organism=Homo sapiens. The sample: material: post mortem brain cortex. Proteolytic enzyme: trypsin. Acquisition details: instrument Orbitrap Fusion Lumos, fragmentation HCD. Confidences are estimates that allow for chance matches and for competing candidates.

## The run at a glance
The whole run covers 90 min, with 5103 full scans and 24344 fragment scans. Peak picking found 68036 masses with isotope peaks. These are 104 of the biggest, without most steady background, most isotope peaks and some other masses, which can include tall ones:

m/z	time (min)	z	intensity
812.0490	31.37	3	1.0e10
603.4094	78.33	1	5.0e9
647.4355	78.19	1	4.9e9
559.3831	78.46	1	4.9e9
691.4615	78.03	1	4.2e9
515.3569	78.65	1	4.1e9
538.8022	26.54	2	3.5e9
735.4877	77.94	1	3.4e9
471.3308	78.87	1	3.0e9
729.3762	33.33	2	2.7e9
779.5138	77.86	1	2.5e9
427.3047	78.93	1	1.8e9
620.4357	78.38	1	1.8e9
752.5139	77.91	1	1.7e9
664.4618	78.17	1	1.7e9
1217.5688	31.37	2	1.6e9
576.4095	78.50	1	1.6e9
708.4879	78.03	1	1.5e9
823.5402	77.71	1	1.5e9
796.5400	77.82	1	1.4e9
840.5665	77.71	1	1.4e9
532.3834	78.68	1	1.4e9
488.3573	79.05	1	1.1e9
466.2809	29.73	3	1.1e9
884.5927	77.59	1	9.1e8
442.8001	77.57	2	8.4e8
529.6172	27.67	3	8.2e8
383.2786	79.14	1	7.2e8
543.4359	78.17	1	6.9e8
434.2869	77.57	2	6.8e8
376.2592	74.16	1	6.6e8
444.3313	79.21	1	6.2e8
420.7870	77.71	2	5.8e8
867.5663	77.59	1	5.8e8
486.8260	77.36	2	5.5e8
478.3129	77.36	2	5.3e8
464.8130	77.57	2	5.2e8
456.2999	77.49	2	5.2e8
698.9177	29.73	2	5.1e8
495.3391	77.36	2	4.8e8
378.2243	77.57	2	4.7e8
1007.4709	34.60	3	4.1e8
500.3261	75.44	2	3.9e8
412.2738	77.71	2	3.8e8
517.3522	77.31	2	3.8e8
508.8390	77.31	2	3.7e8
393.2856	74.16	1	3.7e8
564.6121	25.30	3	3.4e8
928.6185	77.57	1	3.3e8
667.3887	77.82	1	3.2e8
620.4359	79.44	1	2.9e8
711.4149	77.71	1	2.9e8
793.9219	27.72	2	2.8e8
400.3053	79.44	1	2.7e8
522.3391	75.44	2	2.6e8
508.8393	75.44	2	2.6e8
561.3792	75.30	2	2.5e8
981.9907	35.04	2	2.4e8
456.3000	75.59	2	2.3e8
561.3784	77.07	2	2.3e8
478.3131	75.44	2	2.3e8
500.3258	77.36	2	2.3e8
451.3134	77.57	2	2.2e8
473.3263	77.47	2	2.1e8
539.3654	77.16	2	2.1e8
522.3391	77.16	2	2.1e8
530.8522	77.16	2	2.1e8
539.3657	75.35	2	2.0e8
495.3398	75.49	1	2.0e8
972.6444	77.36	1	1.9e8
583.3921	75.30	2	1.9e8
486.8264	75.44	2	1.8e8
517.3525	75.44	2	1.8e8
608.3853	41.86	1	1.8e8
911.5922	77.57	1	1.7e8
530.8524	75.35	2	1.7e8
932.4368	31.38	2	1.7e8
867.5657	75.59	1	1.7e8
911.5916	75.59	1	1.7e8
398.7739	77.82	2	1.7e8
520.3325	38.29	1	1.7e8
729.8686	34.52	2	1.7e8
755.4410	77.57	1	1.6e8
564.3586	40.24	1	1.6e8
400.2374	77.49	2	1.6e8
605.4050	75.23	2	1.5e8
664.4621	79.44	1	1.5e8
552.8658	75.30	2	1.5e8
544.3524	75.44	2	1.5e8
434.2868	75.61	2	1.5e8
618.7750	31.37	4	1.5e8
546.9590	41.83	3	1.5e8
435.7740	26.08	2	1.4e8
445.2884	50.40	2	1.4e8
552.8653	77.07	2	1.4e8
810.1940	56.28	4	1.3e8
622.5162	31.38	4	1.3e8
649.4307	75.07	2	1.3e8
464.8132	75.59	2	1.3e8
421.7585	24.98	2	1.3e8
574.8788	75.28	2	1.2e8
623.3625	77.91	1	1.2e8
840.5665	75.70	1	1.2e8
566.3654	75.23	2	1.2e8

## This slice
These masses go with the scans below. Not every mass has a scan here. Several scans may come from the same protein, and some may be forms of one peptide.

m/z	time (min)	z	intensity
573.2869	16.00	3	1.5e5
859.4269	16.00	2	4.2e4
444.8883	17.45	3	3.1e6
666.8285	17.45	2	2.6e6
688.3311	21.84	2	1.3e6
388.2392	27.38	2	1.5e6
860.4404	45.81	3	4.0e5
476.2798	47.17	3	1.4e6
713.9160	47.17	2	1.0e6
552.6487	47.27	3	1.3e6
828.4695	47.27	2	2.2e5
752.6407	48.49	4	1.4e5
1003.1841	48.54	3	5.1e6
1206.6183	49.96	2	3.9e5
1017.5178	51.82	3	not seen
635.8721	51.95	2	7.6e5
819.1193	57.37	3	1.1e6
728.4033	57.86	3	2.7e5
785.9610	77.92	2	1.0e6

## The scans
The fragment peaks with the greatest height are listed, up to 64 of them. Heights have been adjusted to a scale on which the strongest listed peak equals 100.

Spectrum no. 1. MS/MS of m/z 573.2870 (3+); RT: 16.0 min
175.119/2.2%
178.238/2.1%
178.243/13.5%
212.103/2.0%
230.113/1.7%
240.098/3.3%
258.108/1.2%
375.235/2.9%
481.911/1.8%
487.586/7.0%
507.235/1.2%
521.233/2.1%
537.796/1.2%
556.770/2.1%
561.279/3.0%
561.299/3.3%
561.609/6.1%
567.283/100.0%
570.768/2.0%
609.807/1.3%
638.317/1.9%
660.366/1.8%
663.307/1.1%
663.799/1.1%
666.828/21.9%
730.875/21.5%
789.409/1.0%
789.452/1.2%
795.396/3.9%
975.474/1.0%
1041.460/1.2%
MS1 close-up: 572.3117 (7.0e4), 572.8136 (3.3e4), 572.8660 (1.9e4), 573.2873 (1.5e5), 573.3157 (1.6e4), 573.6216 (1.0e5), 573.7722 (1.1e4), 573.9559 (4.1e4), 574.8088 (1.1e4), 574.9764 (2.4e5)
Interpreted peaks:
175.119: y1
375.235: y3
561.299: y5
660.366: y6
789.409: y7
975.474: y9
609.807: y11^2
638.317: y12^2
666.828: y13^2
730.875: y14^2
487.586: y14^3
795.396: y15^2
258.108: b2
240.098: b2-H2O
1041.460: b10-NH3
521.233: b10-NH3^2
570.768: b11-NH3^2
663.307: b13-H2O^2
663.799: b13-NH3^2
230.113: a2
567.283: precursor-H2O^3
Possible identities:
* QEKGGSRGEEVGELSR (prob. 99%)

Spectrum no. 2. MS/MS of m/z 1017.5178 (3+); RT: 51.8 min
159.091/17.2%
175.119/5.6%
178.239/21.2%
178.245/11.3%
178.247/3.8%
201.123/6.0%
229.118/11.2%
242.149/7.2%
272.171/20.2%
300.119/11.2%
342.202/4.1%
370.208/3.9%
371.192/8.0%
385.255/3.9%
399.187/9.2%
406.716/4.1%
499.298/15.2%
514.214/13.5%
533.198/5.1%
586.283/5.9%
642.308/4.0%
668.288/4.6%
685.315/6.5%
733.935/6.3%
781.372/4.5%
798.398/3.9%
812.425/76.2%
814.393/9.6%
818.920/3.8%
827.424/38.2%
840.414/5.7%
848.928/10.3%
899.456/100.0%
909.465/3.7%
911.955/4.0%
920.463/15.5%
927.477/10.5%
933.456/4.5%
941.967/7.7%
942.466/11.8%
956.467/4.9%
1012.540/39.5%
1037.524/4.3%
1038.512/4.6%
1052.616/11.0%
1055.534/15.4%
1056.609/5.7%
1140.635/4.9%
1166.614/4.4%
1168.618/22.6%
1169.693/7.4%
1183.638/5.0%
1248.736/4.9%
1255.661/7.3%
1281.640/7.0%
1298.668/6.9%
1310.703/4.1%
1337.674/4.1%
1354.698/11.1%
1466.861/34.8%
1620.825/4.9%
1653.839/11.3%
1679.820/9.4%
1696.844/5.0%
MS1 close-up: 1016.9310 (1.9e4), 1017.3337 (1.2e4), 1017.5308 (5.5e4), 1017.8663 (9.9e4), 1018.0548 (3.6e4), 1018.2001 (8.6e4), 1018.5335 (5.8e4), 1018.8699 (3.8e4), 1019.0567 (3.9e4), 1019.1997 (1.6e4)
Interpreted peaks:
175.119: y1
272.171: y2
385.255: y3
499.298: y4
812.425: y7
406.716: y7^2
899.456: y8
1012.540: y9
1183.638: y10
1298.668: y11
1696.844: y15
848.928: y15^2
941.967: y16^2
229.118: b2
342.202: b3
814.393: b7
927.477: b8
1055.534: b9
1168.618: b10
1354.698: b11
1166.614: y10-NH3
1281.640: y11-NH3
1679.820: y15-NH3
840.414: y15-NH3^2
933.456: y16-NH3^2
909.465: b8-H2O
1037.524: b9-H2O
1038.512: b9-NH3
1337.674: b11-NH3
201.123: a2
242.149: int QL
300.119: int PSD
370.208: int QQL
399.187: int PSDV
514.214: int PSDVD
685.315: int PSDVDK[Carbamyl]
159.091: immonium W
942.466: y16^2 M+1
Possible identities:
* VELSEQQLQLWPSDVDK[Carbamyl]LSPTDNLPR (prob. 90%)

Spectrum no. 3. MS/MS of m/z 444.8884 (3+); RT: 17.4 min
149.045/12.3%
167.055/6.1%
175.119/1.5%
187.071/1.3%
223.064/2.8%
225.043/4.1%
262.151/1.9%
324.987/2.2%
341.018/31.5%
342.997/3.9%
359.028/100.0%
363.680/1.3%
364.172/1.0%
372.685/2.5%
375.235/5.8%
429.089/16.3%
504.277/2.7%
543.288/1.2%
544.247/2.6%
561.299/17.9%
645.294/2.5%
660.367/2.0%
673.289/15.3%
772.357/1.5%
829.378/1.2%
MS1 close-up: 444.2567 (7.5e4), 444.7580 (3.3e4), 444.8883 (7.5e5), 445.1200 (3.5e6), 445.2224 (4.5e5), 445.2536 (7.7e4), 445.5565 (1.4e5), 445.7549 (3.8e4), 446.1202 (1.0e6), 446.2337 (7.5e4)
Relative to scan 1, the neutral mass is about 385.20 Da lighter. The peaks in common include that scan's y1, y3, y5 and y6.
Interpreted peaks:
175.119: y1
262.151: y2
375.235: y3
504.277: y4
561.299: y5
660.367: y6
544.247: b6
673.289: b7
772.357: b8
829.378: b9
543.288: y5-H2O
645.294: a7
Possible identities:
* GGSRGEEVGELSR (prob. 99%)

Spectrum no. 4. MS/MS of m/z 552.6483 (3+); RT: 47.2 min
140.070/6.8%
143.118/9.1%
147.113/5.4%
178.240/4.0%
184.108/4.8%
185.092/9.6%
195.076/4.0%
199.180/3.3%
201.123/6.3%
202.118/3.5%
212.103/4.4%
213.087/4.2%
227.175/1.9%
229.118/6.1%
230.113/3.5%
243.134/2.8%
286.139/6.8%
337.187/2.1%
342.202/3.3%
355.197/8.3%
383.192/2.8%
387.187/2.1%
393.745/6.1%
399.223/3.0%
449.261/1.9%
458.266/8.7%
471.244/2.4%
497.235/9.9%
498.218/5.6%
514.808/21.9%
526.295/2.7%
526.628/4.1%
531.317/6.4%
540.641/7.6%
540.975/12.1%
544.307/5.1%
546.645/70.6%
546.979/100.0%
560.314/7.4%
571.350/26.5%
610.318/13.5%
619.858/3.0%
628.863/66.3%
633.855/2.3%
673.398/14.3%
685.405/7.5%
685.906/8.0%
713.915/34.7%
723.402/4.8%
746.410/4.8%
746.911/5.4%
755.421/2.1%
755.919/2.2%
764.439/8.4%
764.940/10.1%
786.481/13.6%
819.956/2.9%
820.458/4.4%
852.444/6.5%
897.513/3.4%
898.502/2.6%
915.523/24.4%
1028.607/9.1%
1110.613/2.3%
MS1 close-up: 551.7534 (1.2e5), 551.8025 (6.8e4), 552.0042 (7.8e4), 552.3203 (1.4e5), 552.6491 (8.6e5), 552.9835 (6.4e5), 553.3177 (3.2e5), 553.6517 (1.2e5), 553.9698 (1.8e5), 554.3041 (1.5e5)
Interpreted peaks:
147.113: y1
560.314: y4
673.398: y5
786.481: y6
393.745: y6^2
915.523: y7
458.266: y7^2
1028.607: y8
514.808: y8^2
571.350: y9^2
628.863: y10^2
685.405: y11^2
713.915: y12^2
764.439: y13^2
230.113: b2
755.421: b13^2
387.187: y3-NH3
897.513: y7-H2O
898.502: y7-NH3
449.261: y7-H2O^2
619.858: y10-H2O^2
755.919: y13-NH3^2
212.103: b2-H2O
213.087: b2-NH3
383.192: b4-NH3
497.235: b5-H2O
498.218: b5-NH3
610.318: b6-H2O
723.402: b7-H2O
852.444: b8-H2O
746.410: b13-H2O^2
202.118: a2
546.645: precursor-H2O^3
199.180: int LL-CO
201.123: int LD-CO
227.175: int LL
229.118: int LD
243.134: int LE
286.139: int GLD
342.202: int LDL
399.223: int GLDL
471.244: int DLLE
546.979: precursor-H2O^3 M+1
685.906: y11^2 M+1
746.911: b13-H2O^2 M+1
764.940: y13^2 M+1
Possible identities:
* QTGLDLLEILRQEK (prob. 99%)

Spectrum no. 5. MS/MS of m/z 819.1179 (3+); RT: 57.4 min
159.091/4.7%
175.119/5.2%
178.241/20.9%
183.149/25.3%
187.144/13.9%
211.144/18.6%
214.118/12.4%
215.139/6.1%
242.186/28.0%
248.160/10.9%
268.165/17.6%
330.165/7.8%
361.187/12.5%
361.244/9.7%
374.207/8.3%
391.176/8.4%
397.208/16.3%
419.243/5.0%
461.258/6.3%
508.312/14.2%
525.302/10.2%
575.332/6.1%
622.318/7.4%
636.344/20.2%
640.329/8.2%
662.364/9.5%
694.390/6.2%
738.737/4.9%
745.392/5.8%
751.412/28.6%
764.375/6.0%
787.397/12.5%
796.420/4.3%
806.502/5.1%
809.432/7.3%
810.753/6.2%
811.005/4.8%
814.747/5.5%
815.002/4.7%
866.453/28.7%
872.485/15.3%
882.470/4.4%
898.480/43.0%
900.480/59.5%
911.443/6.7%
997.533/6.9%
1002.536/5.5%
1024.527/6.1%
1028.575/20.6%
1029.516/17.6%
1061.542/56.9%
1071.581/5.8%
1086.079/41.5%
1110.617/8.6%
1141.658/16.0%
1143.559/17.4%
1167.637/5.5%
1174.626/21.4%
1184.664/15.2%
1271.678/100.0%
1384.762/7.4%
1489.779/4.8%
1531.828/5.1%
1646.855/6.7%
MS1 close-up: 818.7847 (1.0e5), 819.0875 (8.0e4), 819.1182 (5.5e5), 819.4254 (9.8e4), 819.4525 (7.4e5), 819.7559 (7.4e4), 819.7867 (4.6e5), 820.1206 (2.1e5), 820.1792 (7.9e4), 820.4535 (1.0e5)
Interpreted peaks:
248.160: y2
361.244: y3
508.312: y4
694.390: y5
751.412: y6
898.480: y7
1061.542: y8
1174.626: y9
1271.678: y10
636.344: y10^2
1384.762: y11
1531.828: y12
1646.855: y13
1086.079: y18^2
1071.581: b9
1184.664: b10
268.165: b2-NH3
1167.637: b10-NH3
183.149: int LP-CO
187.144: int LT-CO
211.144: int LP
215.139: int LT
374.207: int PLY
391.176: int FGW
397.208: int PGLE
525.302: int PGLEK
640.329: int PGLEKD
764.375: int PLYFGW
159.091: immonium W
Possible identities:
* LK[Carbamyl]PGLEKDFLPLYFGWFLTK (prob. 55%)
* [Carbamyl]-LKPGLEKDFLPLYFGWFLTK (prob. 30%)

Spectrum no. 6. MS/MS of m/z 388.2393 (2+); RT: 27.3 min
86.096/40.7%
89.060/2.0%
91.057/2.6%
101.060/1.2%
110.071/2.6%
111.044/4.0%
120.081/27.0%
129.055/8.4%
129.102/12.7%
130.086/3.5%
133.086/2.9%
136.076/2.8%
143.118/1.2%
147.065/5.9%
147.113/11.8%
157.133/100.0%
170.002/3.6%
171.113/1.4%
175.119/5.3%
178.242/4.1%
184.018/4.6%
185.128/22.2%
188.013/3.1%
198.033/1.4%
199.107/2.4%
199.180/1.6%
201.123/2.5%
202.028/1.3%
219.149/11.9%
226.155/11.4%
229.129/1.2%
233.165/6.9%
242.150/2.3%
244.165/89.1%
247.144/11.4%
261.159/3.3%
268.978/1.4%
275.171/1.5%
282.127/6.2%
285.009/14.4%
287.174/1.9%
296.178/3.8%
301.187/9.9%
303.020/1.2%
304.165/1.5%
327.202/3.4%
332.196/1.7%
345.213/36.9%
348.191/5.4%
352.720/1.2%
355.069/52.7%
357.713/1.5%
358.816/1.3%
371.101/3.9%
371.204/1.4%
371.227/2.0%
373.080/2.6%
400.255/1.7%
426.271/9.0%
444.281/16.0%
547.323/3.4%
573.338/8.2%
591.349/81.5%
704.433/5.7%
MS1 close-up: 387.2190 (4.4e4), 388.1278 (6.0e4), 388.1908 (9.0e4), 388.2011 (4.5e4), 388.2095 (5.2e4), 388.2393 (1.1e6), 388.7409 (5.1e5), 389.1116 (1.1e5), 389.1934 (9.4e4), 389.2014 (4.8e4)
Interpreted peaks:
147.113: y1
244.165: y2
345.213: y3
444.281: y4
591.349: y5
296.178: y5^2
704.433: y6
352.720: y6^2
185.128: b2
332.196: b3
129.102: y1-H2O
130.086: y1-NH3
226.155: y2-H2O
327.202: y3-H2O
426.271: y4-H2O
573.338: y5-H2O
287.174: y5-H2O^2
157.133: a2
171.113: int TP-CO
199.107: int TP
201.123: int VT
219.149: int FV-CO
233.165: int LF-CO
247.144: int FV
261.159: int LF
348.191: int FVT
86.096: immonium L/I
120.081: immonium F
Possible identities:
* ALFVTPK (prob. 99%)

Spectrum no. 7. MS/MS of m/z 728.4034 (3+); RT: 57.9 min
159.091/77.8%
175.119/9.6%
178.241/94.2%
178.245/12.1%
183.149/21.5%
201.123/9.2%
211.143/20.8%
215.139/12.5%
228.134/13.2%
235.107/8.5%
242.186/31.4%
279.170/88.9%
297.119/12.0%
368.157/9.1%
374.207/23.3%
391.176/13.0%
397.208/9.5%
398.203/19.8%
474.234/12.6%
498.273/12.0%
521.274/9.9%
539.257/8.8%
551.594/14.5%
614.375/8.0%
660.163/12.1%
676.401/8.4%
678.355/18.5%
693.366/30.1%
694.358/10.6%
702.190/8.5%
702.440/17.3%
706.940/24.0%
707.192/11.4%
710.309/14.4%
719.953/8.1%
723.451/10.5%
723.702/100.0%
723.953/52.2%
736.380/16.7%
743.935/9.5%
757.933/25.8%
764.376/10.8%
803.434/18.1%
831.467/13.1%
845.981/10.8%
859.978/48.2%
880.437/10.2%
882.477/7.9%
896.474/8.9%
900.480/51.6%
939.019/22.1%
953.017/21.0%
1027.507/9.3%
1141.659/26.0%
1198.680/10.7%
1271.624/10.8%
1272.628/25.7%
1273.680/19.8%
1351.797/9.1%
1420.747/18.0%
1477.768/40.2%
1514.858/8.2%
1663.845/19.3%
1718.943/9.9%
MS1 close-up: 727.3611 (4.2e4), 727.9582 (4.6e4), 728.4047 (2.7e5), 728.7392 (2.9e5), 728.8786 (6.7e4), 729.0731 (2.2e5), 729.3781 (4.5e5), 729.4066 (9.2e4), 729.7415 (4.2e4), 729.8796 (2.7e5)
Interpreted peaks:
279.170: y2
242.186: b2
1141.659: b10
1351.797: b12
676.401: b12^2
1514.858: b13
757.933: b13^2
831.467: b14^2
1718.943: b15
859.978: b15^2
953.017: b16^2
368.157: int YFG
374.207: int PLY
391.176: int FGW
397.208: int PGLE
521.274: int PLYF
764.376: int PLYFGW
159.091: immonium W
Possible identities:
* LKPGLEKDFLPLYFGWFL (prob. 90%)

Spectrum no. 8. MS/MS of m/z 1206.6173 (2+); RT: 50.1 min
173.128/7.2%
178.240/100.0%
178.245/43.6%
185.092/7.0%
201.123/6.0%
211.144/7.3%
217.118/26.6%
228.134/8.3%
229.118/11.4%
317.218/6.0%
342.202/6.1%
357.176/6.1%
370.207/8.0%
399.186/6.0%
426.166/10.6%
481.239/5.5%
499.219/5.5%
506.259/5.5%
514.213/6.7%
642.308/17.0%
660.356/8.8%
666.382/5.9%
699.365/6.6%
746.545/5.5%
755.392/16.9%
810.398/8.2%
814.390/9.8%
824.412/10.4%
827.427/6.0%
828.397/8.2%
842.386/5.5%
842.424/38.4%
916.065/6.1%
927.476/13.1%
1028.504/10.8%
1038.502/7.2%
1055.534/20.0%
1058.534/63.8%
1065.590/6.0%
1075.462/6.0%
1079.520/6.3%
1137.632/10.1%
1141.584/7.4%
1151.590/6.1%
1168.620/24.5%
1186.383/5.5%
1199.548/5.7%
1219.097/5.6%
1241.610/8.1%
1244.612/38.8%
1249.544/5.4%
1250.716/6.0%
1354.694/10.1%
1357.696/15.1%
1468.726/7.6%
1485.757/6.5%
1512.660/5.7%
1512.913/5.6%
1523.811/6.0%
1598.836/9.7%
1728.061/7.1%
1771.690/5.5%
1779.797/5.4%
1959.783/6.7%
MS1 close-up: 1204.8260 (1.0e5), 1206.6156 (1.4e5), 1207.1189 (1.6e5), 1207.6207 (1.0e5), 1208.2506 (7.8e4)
Compared with scan 2, this peptide measures about 638.31 Da lighter. The peaks in common include that scan's b2, b3, b7, b8, b9, b10 and b11. Shifted by that mass: that scan's y11 to 660.356 (y6 here), y15 to 1058.534 (y10 here).
Interpreted peaks:
217.118: y2
660.356: y6
1058.534: y10
1244.612: y11
1357.696: y12
1485.757: y13
1598.836: y14
229.118: b2
342.202: b3
814.390: b7
927.476: b8
1055.534: b9
1168.620: b10
1354.694: b11
1468.726: y13-NH3
1038.502: b9-NH3
1151.590: b10-NH3
201.123: a2
370.207: int QQL
399.186: int PSDV
514.213: int PSDVD
642.308: int PSDVDK
Possible identities:
* VELSEQQLQLWPSDVDKLSPT (prob. 90%)

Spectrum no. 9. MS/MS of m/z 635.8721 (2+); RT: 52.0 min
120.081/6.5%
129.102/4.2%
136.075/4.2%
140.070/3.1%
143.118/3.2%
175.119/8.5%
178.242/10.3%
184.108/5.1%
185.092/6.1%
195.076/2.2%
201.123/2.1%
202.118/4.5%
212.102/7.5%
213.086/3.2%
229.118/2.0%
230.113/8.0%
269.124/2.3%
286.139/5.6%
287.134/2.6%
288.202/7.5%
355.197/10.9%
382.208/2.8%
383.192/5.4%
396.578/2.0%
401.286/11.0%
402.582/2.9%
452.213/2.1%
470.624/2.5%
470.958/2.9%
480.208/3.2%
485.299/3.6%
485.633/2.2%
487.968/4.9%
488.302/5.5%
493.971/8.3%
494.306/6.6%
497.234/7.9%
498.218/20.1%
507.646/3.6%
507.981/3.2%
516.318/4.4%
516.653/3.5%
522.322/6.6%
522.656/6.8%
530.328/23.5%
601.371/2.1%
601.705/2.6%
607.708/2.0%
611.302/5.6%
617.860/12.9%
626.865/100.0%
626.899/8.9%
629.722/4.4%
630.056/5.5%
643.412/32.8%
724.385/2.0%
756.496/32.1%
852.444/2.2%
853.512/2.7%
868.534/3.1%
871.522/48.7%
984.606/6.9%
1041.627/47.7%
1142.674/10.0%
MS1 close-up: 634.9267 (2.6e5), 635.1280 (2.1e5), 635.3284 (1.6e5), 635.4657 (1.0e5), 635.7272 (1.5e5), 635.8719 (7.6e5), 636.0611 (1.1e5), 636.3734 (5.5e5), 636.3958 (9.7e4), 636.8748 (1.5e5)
Relative to scan 4, the neutral mass is about 385.19 Da lighter. The peaks in common include scan 4's b2. Moved by the same mass: scan 4's y4 to 175.119 (y1 here), y5 to 288.202 (y2 here), y6 to 401.286 (y3 here), y7 to 530.328 (y4 here), y8 to 643.412 (y5 here).
Interpreted peaks:
175.119: y1
288.202: y2
401.286: y3
530.328: y4
643.412: y5
756.496: y6
871.522: y7
984.606: y8
1041.627: y9
1142.674: y10
230.113: b2
287.134: b3
853.512: y7-H2O
212.102: b2-H2O
213.086: b2-NH3
269.124: b3-H2O
382.208: b4-H2O
383.192: b4-NH3
497.234: b5-H2O
498.218: b5-NH3
611.302: b6-NH3
724.385: b7-NH3
852.444: b8-H2O
202.118: a2
626.865: precursor-H2O^2
201.123: int LD-CO
229.118: int LD
286.139: int GLD
Possible identities:
* QTGLDLLEILR (prob. 99%)

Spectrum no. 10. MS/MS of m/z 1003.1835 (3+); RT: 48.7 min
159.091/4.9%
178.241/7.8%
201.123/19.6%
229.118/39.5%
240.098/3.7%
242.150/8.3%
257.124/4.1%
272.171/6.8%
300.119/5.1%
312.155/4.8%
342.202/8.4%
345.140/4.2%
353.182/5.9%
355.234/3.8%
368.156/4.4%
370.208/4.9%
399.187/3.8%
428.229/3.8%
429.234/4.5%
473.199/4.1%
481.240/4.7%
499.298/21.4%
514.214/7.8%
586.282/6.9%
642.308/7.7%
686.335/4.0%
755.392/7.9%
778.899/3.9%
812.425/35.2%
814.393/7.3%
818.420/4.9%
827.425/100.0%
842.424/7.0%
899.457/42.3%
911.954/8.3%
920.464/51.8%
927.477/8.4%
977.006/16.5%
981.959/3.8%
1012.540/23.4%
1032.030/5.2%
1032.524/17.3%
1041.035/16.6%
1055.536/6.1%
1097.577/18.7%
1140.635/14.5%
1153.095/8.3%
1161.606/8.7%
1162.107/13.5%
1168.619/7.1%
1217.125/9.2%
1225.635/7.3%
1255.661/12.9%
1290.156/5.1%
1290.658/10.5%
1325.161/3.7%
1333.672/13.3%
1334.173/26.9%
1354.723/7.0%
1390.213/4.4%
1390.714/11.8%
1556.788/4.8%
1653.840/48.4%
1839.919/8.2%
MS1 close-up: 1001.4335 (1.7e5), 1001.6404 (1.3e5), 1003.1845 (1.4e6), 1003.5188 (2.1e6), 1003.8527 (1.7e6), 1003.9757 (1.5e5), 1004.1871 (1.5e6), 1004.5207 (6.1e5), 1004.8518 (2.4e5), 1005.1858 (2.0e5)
Compared with scan 2, this peptide measures about 43.00 Da lighter. The peaks in common include that scan's b8, b9, b10, y2, y4, y7, y8 and y9. Moved by the same mass, divided by the ion's charge: that scan's y10 to 1140.635, y11 to 1255.661, y15^2 to 827.425, y16^2 to 920.464.
Interpreted peaks:
272.171: y2
499.298: y4
812.425: y7
899.457: y8
1012.540: y9
1140.635: y10
1255.661: y11
1556.788: y14
778.899: y14^2
827.425: y15^2
1839.919: y16
920.464: y16^2
977.006: y17^2
1041.035: y18^2
1097.577: y19^2
1161.606: y20^2
1225.635: y21^2
1290.156: y22^2
1333.672: y23^2
1390.213: y24^2
229.118: b2
342.202: b3
429.234: b4
686.335: b6
814.393: b7
927.477: b8
1055.536: b9
1168.619: b10
818.420: y15-H2O^2
911.954: y16-NH3^2
1032.030: y18-H2O^2
1032.524: y18-NH3^2
1153.095: y20-NH3^2
1217.125: y21-NH3^2
1325.161: y23-NH3^2
201.123: a2
242.150: int QL
257.124: int QQ
300.119: int PSD
345.140: int SEQ
355.234: int LQL
370.208: int QQL
399.187: int PSDV
428.229: int QLW
473.199: int SEQQ
514.214: int PSDVD
642.308: int PSDVDK
159.091: immonium W
1162.107: y20^2 M+1
1290.658: y22^2 M+1
1334.173: y23^2 M+1
1390.714: y24^2 M+1
Possible identities:
* VELSEQQLQLWPSDVDKLSPTDNLPR (prob. 99%)

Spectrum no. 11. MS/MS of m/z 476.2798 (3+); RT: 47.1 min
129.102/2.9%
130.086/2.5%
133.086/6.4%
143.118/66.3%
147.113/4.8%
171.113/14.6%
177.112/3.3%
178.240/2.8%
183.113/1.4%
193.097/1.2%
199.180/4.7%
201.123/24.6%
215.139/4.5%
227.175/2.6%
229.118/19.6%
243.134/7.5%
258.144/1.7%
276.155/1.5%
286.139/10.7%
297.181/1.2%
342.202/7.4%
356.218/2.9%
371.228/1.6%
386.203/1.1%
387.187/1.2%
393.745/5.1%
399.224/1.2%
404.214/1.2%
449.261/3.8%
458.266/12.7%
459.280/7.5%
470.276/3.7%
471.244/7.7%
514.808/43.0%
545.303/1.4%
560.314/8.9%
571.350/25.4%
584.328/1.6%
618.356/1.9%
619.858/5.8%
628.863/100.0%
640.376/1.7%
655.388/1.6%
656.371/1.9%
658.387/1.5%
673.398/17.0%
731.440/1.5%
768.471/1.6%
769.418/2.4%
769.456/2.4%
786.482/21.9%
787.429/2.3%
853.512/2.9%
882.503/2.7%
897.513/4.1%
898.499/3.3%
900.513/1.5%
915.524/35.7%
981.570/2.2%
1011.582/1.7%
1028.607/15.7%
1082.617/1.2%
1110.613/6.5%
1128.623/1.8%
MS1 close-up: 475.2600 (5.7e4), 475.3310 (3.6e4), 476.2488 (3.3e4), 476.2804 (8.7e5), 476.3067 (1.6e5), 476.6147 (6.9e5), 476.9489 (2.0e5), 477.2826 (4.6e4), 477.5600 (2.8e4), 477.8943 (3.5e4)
Compared with scan 4, this peptide measures about 229.11 Da lighter. Shared peaks include that scan's y6, y6^2, y7, y7^2, y8, y8^2, y9^2 and y10^2.
Interpreted peaks:
147.113: y1
276.155: y2
404.214: y3
560.314: y4
673.398: y5
786.482: y6
393.745: y6^2
915.524: y7
458.266: y7^2
1028.607: y8
514.808: y8^2
571.350: y9^2
628.863: y10^2
171.113: b2
286.139: b3
399.224: b4
129.102: y1-H2O
130.086: y1-NH3
386.203: y3-H2O
387.187: y3-NH3
655.388: y5-H2O
656.371: y5-NH3
768.471: y6-H2O
769.456: y6-NH3
897.513: y7-H2O
898.499: y7-NH3
449.261: y7-H2O^2
1011.582: y8-NH3
619.858: y10-H2O^2
143.118: a2
258.144: a3
371.228: a4
470.276: precursor-H2O^3
199.180: int LL-CO
201.123: int LD-CO
215.139: int LE-CO
227.175: int LL
229.118: int LD
243.134: int LE
342.202: int LDL
356.218: int LLE
471.244: int DLLE
Possible identities:
* GLDLLEILRQEK (prob. 99%)

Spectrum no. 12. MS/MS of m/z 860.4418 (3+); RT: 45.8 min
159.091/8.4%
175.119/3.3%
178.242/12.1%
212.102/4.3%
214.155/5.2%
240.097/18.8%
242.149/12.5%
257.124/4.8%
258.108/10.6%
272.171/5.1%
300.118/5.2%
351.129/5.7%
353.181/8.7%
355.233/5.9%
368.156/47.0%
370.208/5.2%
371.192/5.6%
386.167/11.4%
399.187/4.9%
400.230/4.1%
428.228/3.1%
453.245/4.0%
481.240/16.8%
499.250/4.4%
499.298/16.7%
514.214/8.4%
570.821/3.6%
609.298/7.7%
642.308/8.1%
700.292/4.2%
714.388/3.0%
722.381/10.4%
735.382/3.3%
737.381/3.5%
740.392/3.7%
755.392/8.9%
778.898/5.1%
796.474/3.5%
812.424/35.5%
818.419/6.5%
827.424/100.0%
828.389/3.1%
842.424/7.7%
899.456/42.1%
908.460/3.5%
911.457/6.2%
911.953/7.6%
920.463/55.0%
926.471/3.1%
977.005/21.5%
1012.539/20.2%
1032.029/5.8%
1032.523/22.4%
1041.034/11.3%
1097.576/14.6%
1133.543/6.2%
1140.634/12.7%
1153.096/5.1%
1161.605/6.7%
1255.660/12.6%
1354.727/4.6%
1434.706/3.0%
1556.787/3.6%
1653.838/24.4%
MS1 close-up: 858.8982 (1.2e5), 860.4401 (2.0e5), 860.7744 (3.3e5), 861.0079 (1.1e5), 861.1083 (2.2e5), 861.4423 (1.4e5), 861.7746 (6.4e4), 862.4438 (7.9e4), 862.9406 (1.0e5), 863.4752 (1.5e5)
Relative to scan 10, this peptide measures about 428.23 Da lighter. Shared peaks include scan 10's y11, y14, y14^2, y15^2, y16^2, y17^2, y19^2 and y20^2. Shifted by that mass: scan 10's b6 to 258.108 (b2 here), b7 to 386.167 (b3 here), b8 to 499.250 (b4 here), b10 to 740.392 (b6 here).
Interpreted peaks:
175.119: y1
272.171: y2
499.298: y4
812.424: y7
899.456: y8
1012.539: y9
1140.634: y10
570.821: y10^2
1255.660: y11
1354.727: y12
735.382: y13^2
1556.787: y14
778.898: y14^2
1653.838: y15
827.424: y15^2
920.463: y16^2
977.005: y17^2
1097.576: y19^2
1161.605: y20^2
258.108: b2
386.167: b3
499.250: b4
740.392: b6
926.471: b7
818.419: y15-H2O^2
911.457: y16-H2O^2
911.953: y16-NH3^2
1032.029: y18-H2O^2
1032.523: y18-NH3^2
1153.096: y20-NH3^2
240.097: b2-H2O
368.156: b3-H2O
481.240: b4-H2O
609.298: b5-H2O
722.381: b6-H2O
908.460: b7-H2O
214.155: int QL-CO
242.149: int QL
257.124: int QQ
300.118: int PSD
355.233: int LQL
370.208: int QQL
399.187: int PSDV
428.228: int QLW
514.214: int PSDVD
642.308: int PSDVDK
159.091: immonium W
Possible identities:
* EQQLQLWPSDVDKLSPTDNLPR (prob. 99%)

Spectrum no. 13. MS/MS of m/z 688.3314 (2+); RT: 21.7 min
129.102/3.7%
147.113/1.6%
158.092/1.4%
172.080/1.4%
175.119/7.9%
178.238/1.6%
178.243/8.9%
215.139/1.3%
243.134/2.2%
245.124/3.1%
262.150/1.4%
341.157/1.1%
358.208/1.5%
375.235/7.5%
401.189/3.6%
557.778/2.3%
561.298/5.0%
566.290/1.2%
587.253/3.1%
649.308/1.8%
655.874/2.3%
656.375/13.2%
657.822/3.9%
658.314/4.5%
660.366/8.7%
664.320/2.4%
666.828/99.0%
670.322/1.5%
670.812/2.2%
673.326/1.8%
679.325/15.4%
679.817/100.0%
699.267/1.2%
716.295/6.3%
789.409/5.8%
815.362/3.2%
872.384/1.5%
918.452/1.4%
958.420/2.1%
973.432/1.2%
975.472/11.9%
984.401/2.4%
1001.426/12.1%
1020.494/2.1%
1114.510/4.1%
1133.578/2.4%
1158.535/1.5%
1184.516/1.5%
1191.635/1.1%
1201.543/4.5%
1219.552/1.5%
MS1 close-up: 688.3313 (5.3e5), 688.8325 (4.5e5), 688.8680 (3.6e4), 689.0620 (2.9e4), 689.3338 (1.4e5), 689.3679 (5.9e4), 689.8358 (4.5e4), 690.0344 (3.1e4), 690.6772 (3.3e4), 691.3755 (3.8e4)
Against scan 3, the neutral mass is about 43.00 Da heavier. The peaks in common include scan 3's y1, y2, y3, y5 and y6. Shifted by that mass: that scan's b6 to 587.253, b7 to 716.295, b8 to 815.362, b9 to 872.384.
Interpreted peaks:
175.119: y1
262.150: y2
375.235: y3
561.298: y5
660.366: y6
789.409: y7
918.452: y8
975.472: y9
566.290: y10^2
401.189: b4
587.253: b6
716.295: b7
815.362: b8
872.384: b9
1001.426: b10
1114.510: b11
1201.543: b12
158.092: y1-NH3
245.124: y2-NH3
358.208: y3-NH3
557.778: y10-NH3^2
699.267: b7-NH3
984.401: b10-NH3
1184.516: b12-NH3
973.432: a10
679.325: precursor-H2O^2
679.817: precursor-NH3^2
215.139: int EL-CO
243.134: int EL
Possible identities:
* [Carbamyl]-GGSRGEEVGELSR (prob. 75%)

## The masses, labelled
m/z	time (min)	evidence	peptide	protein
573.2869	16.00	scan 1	QEKGGSRGEEVGELSR	CNP
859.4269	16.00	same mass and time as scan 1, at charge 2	QEKGGSRGEEVGELSR	CNP
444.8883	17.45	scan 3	GGSRGEEVGELSR	CNP
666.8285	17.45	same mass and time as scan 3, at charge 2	GGSRGEEVGELSR	CNP
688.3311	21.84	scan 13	[Carbamyl]-GGSRGEEVGELSR (uncertain)	CNP, if the peptide is right
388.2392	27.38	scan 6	ALFVTPK	CNP
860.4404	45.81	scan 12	EQQLQLWPSDVDKLSPTDNLPR	CNP
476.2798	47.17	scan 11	GLDLLEILRQEK	CNP
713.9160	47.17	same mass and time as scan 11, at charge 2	GLDLLEILRQEK	CNP
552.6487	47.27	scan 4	QTGLDLLEILRQEK	CNP
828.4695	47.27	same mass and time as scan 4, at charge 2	QTGLDLLEILRQEK	CNP
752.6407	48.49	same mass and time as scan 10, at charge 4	VELSEQQLQLWPSDVDKLSPTDNLPR	CNP
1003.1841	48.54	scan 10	VELSEQQLQLWPSDVDKLSPTDNLPR	CNP
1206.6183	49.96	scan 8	VELSEQQLQLWPSDVDKLSPT	CNP
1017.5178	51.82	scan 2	VELSEQQLQLWPSDVDK[Carbamyl]LSPTDNLPR	CNP
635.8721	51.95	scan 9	QTGLDLLEILR	CNP
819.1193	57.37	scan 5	LK[Carbamyl]PGLEKDFLPLYFGWFLTK (site uncertain)	CNP
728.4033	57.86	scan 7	LKPGLEKDFLPLYFGWFL	CNP
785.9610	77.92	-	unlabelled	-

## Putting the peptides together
- Scans 1, 2, 3, 4, 5, 6, 7, 8, 9, 10, 11 and 12: 11 peptides of 2',3'-cyclic-nucleotide 3'-phosphodiesterase (CNP, P09543). These scans cover residues 177-196, 288-294, 300-325 and 343-369 of its 421 residues. Scan 13 may belong here too.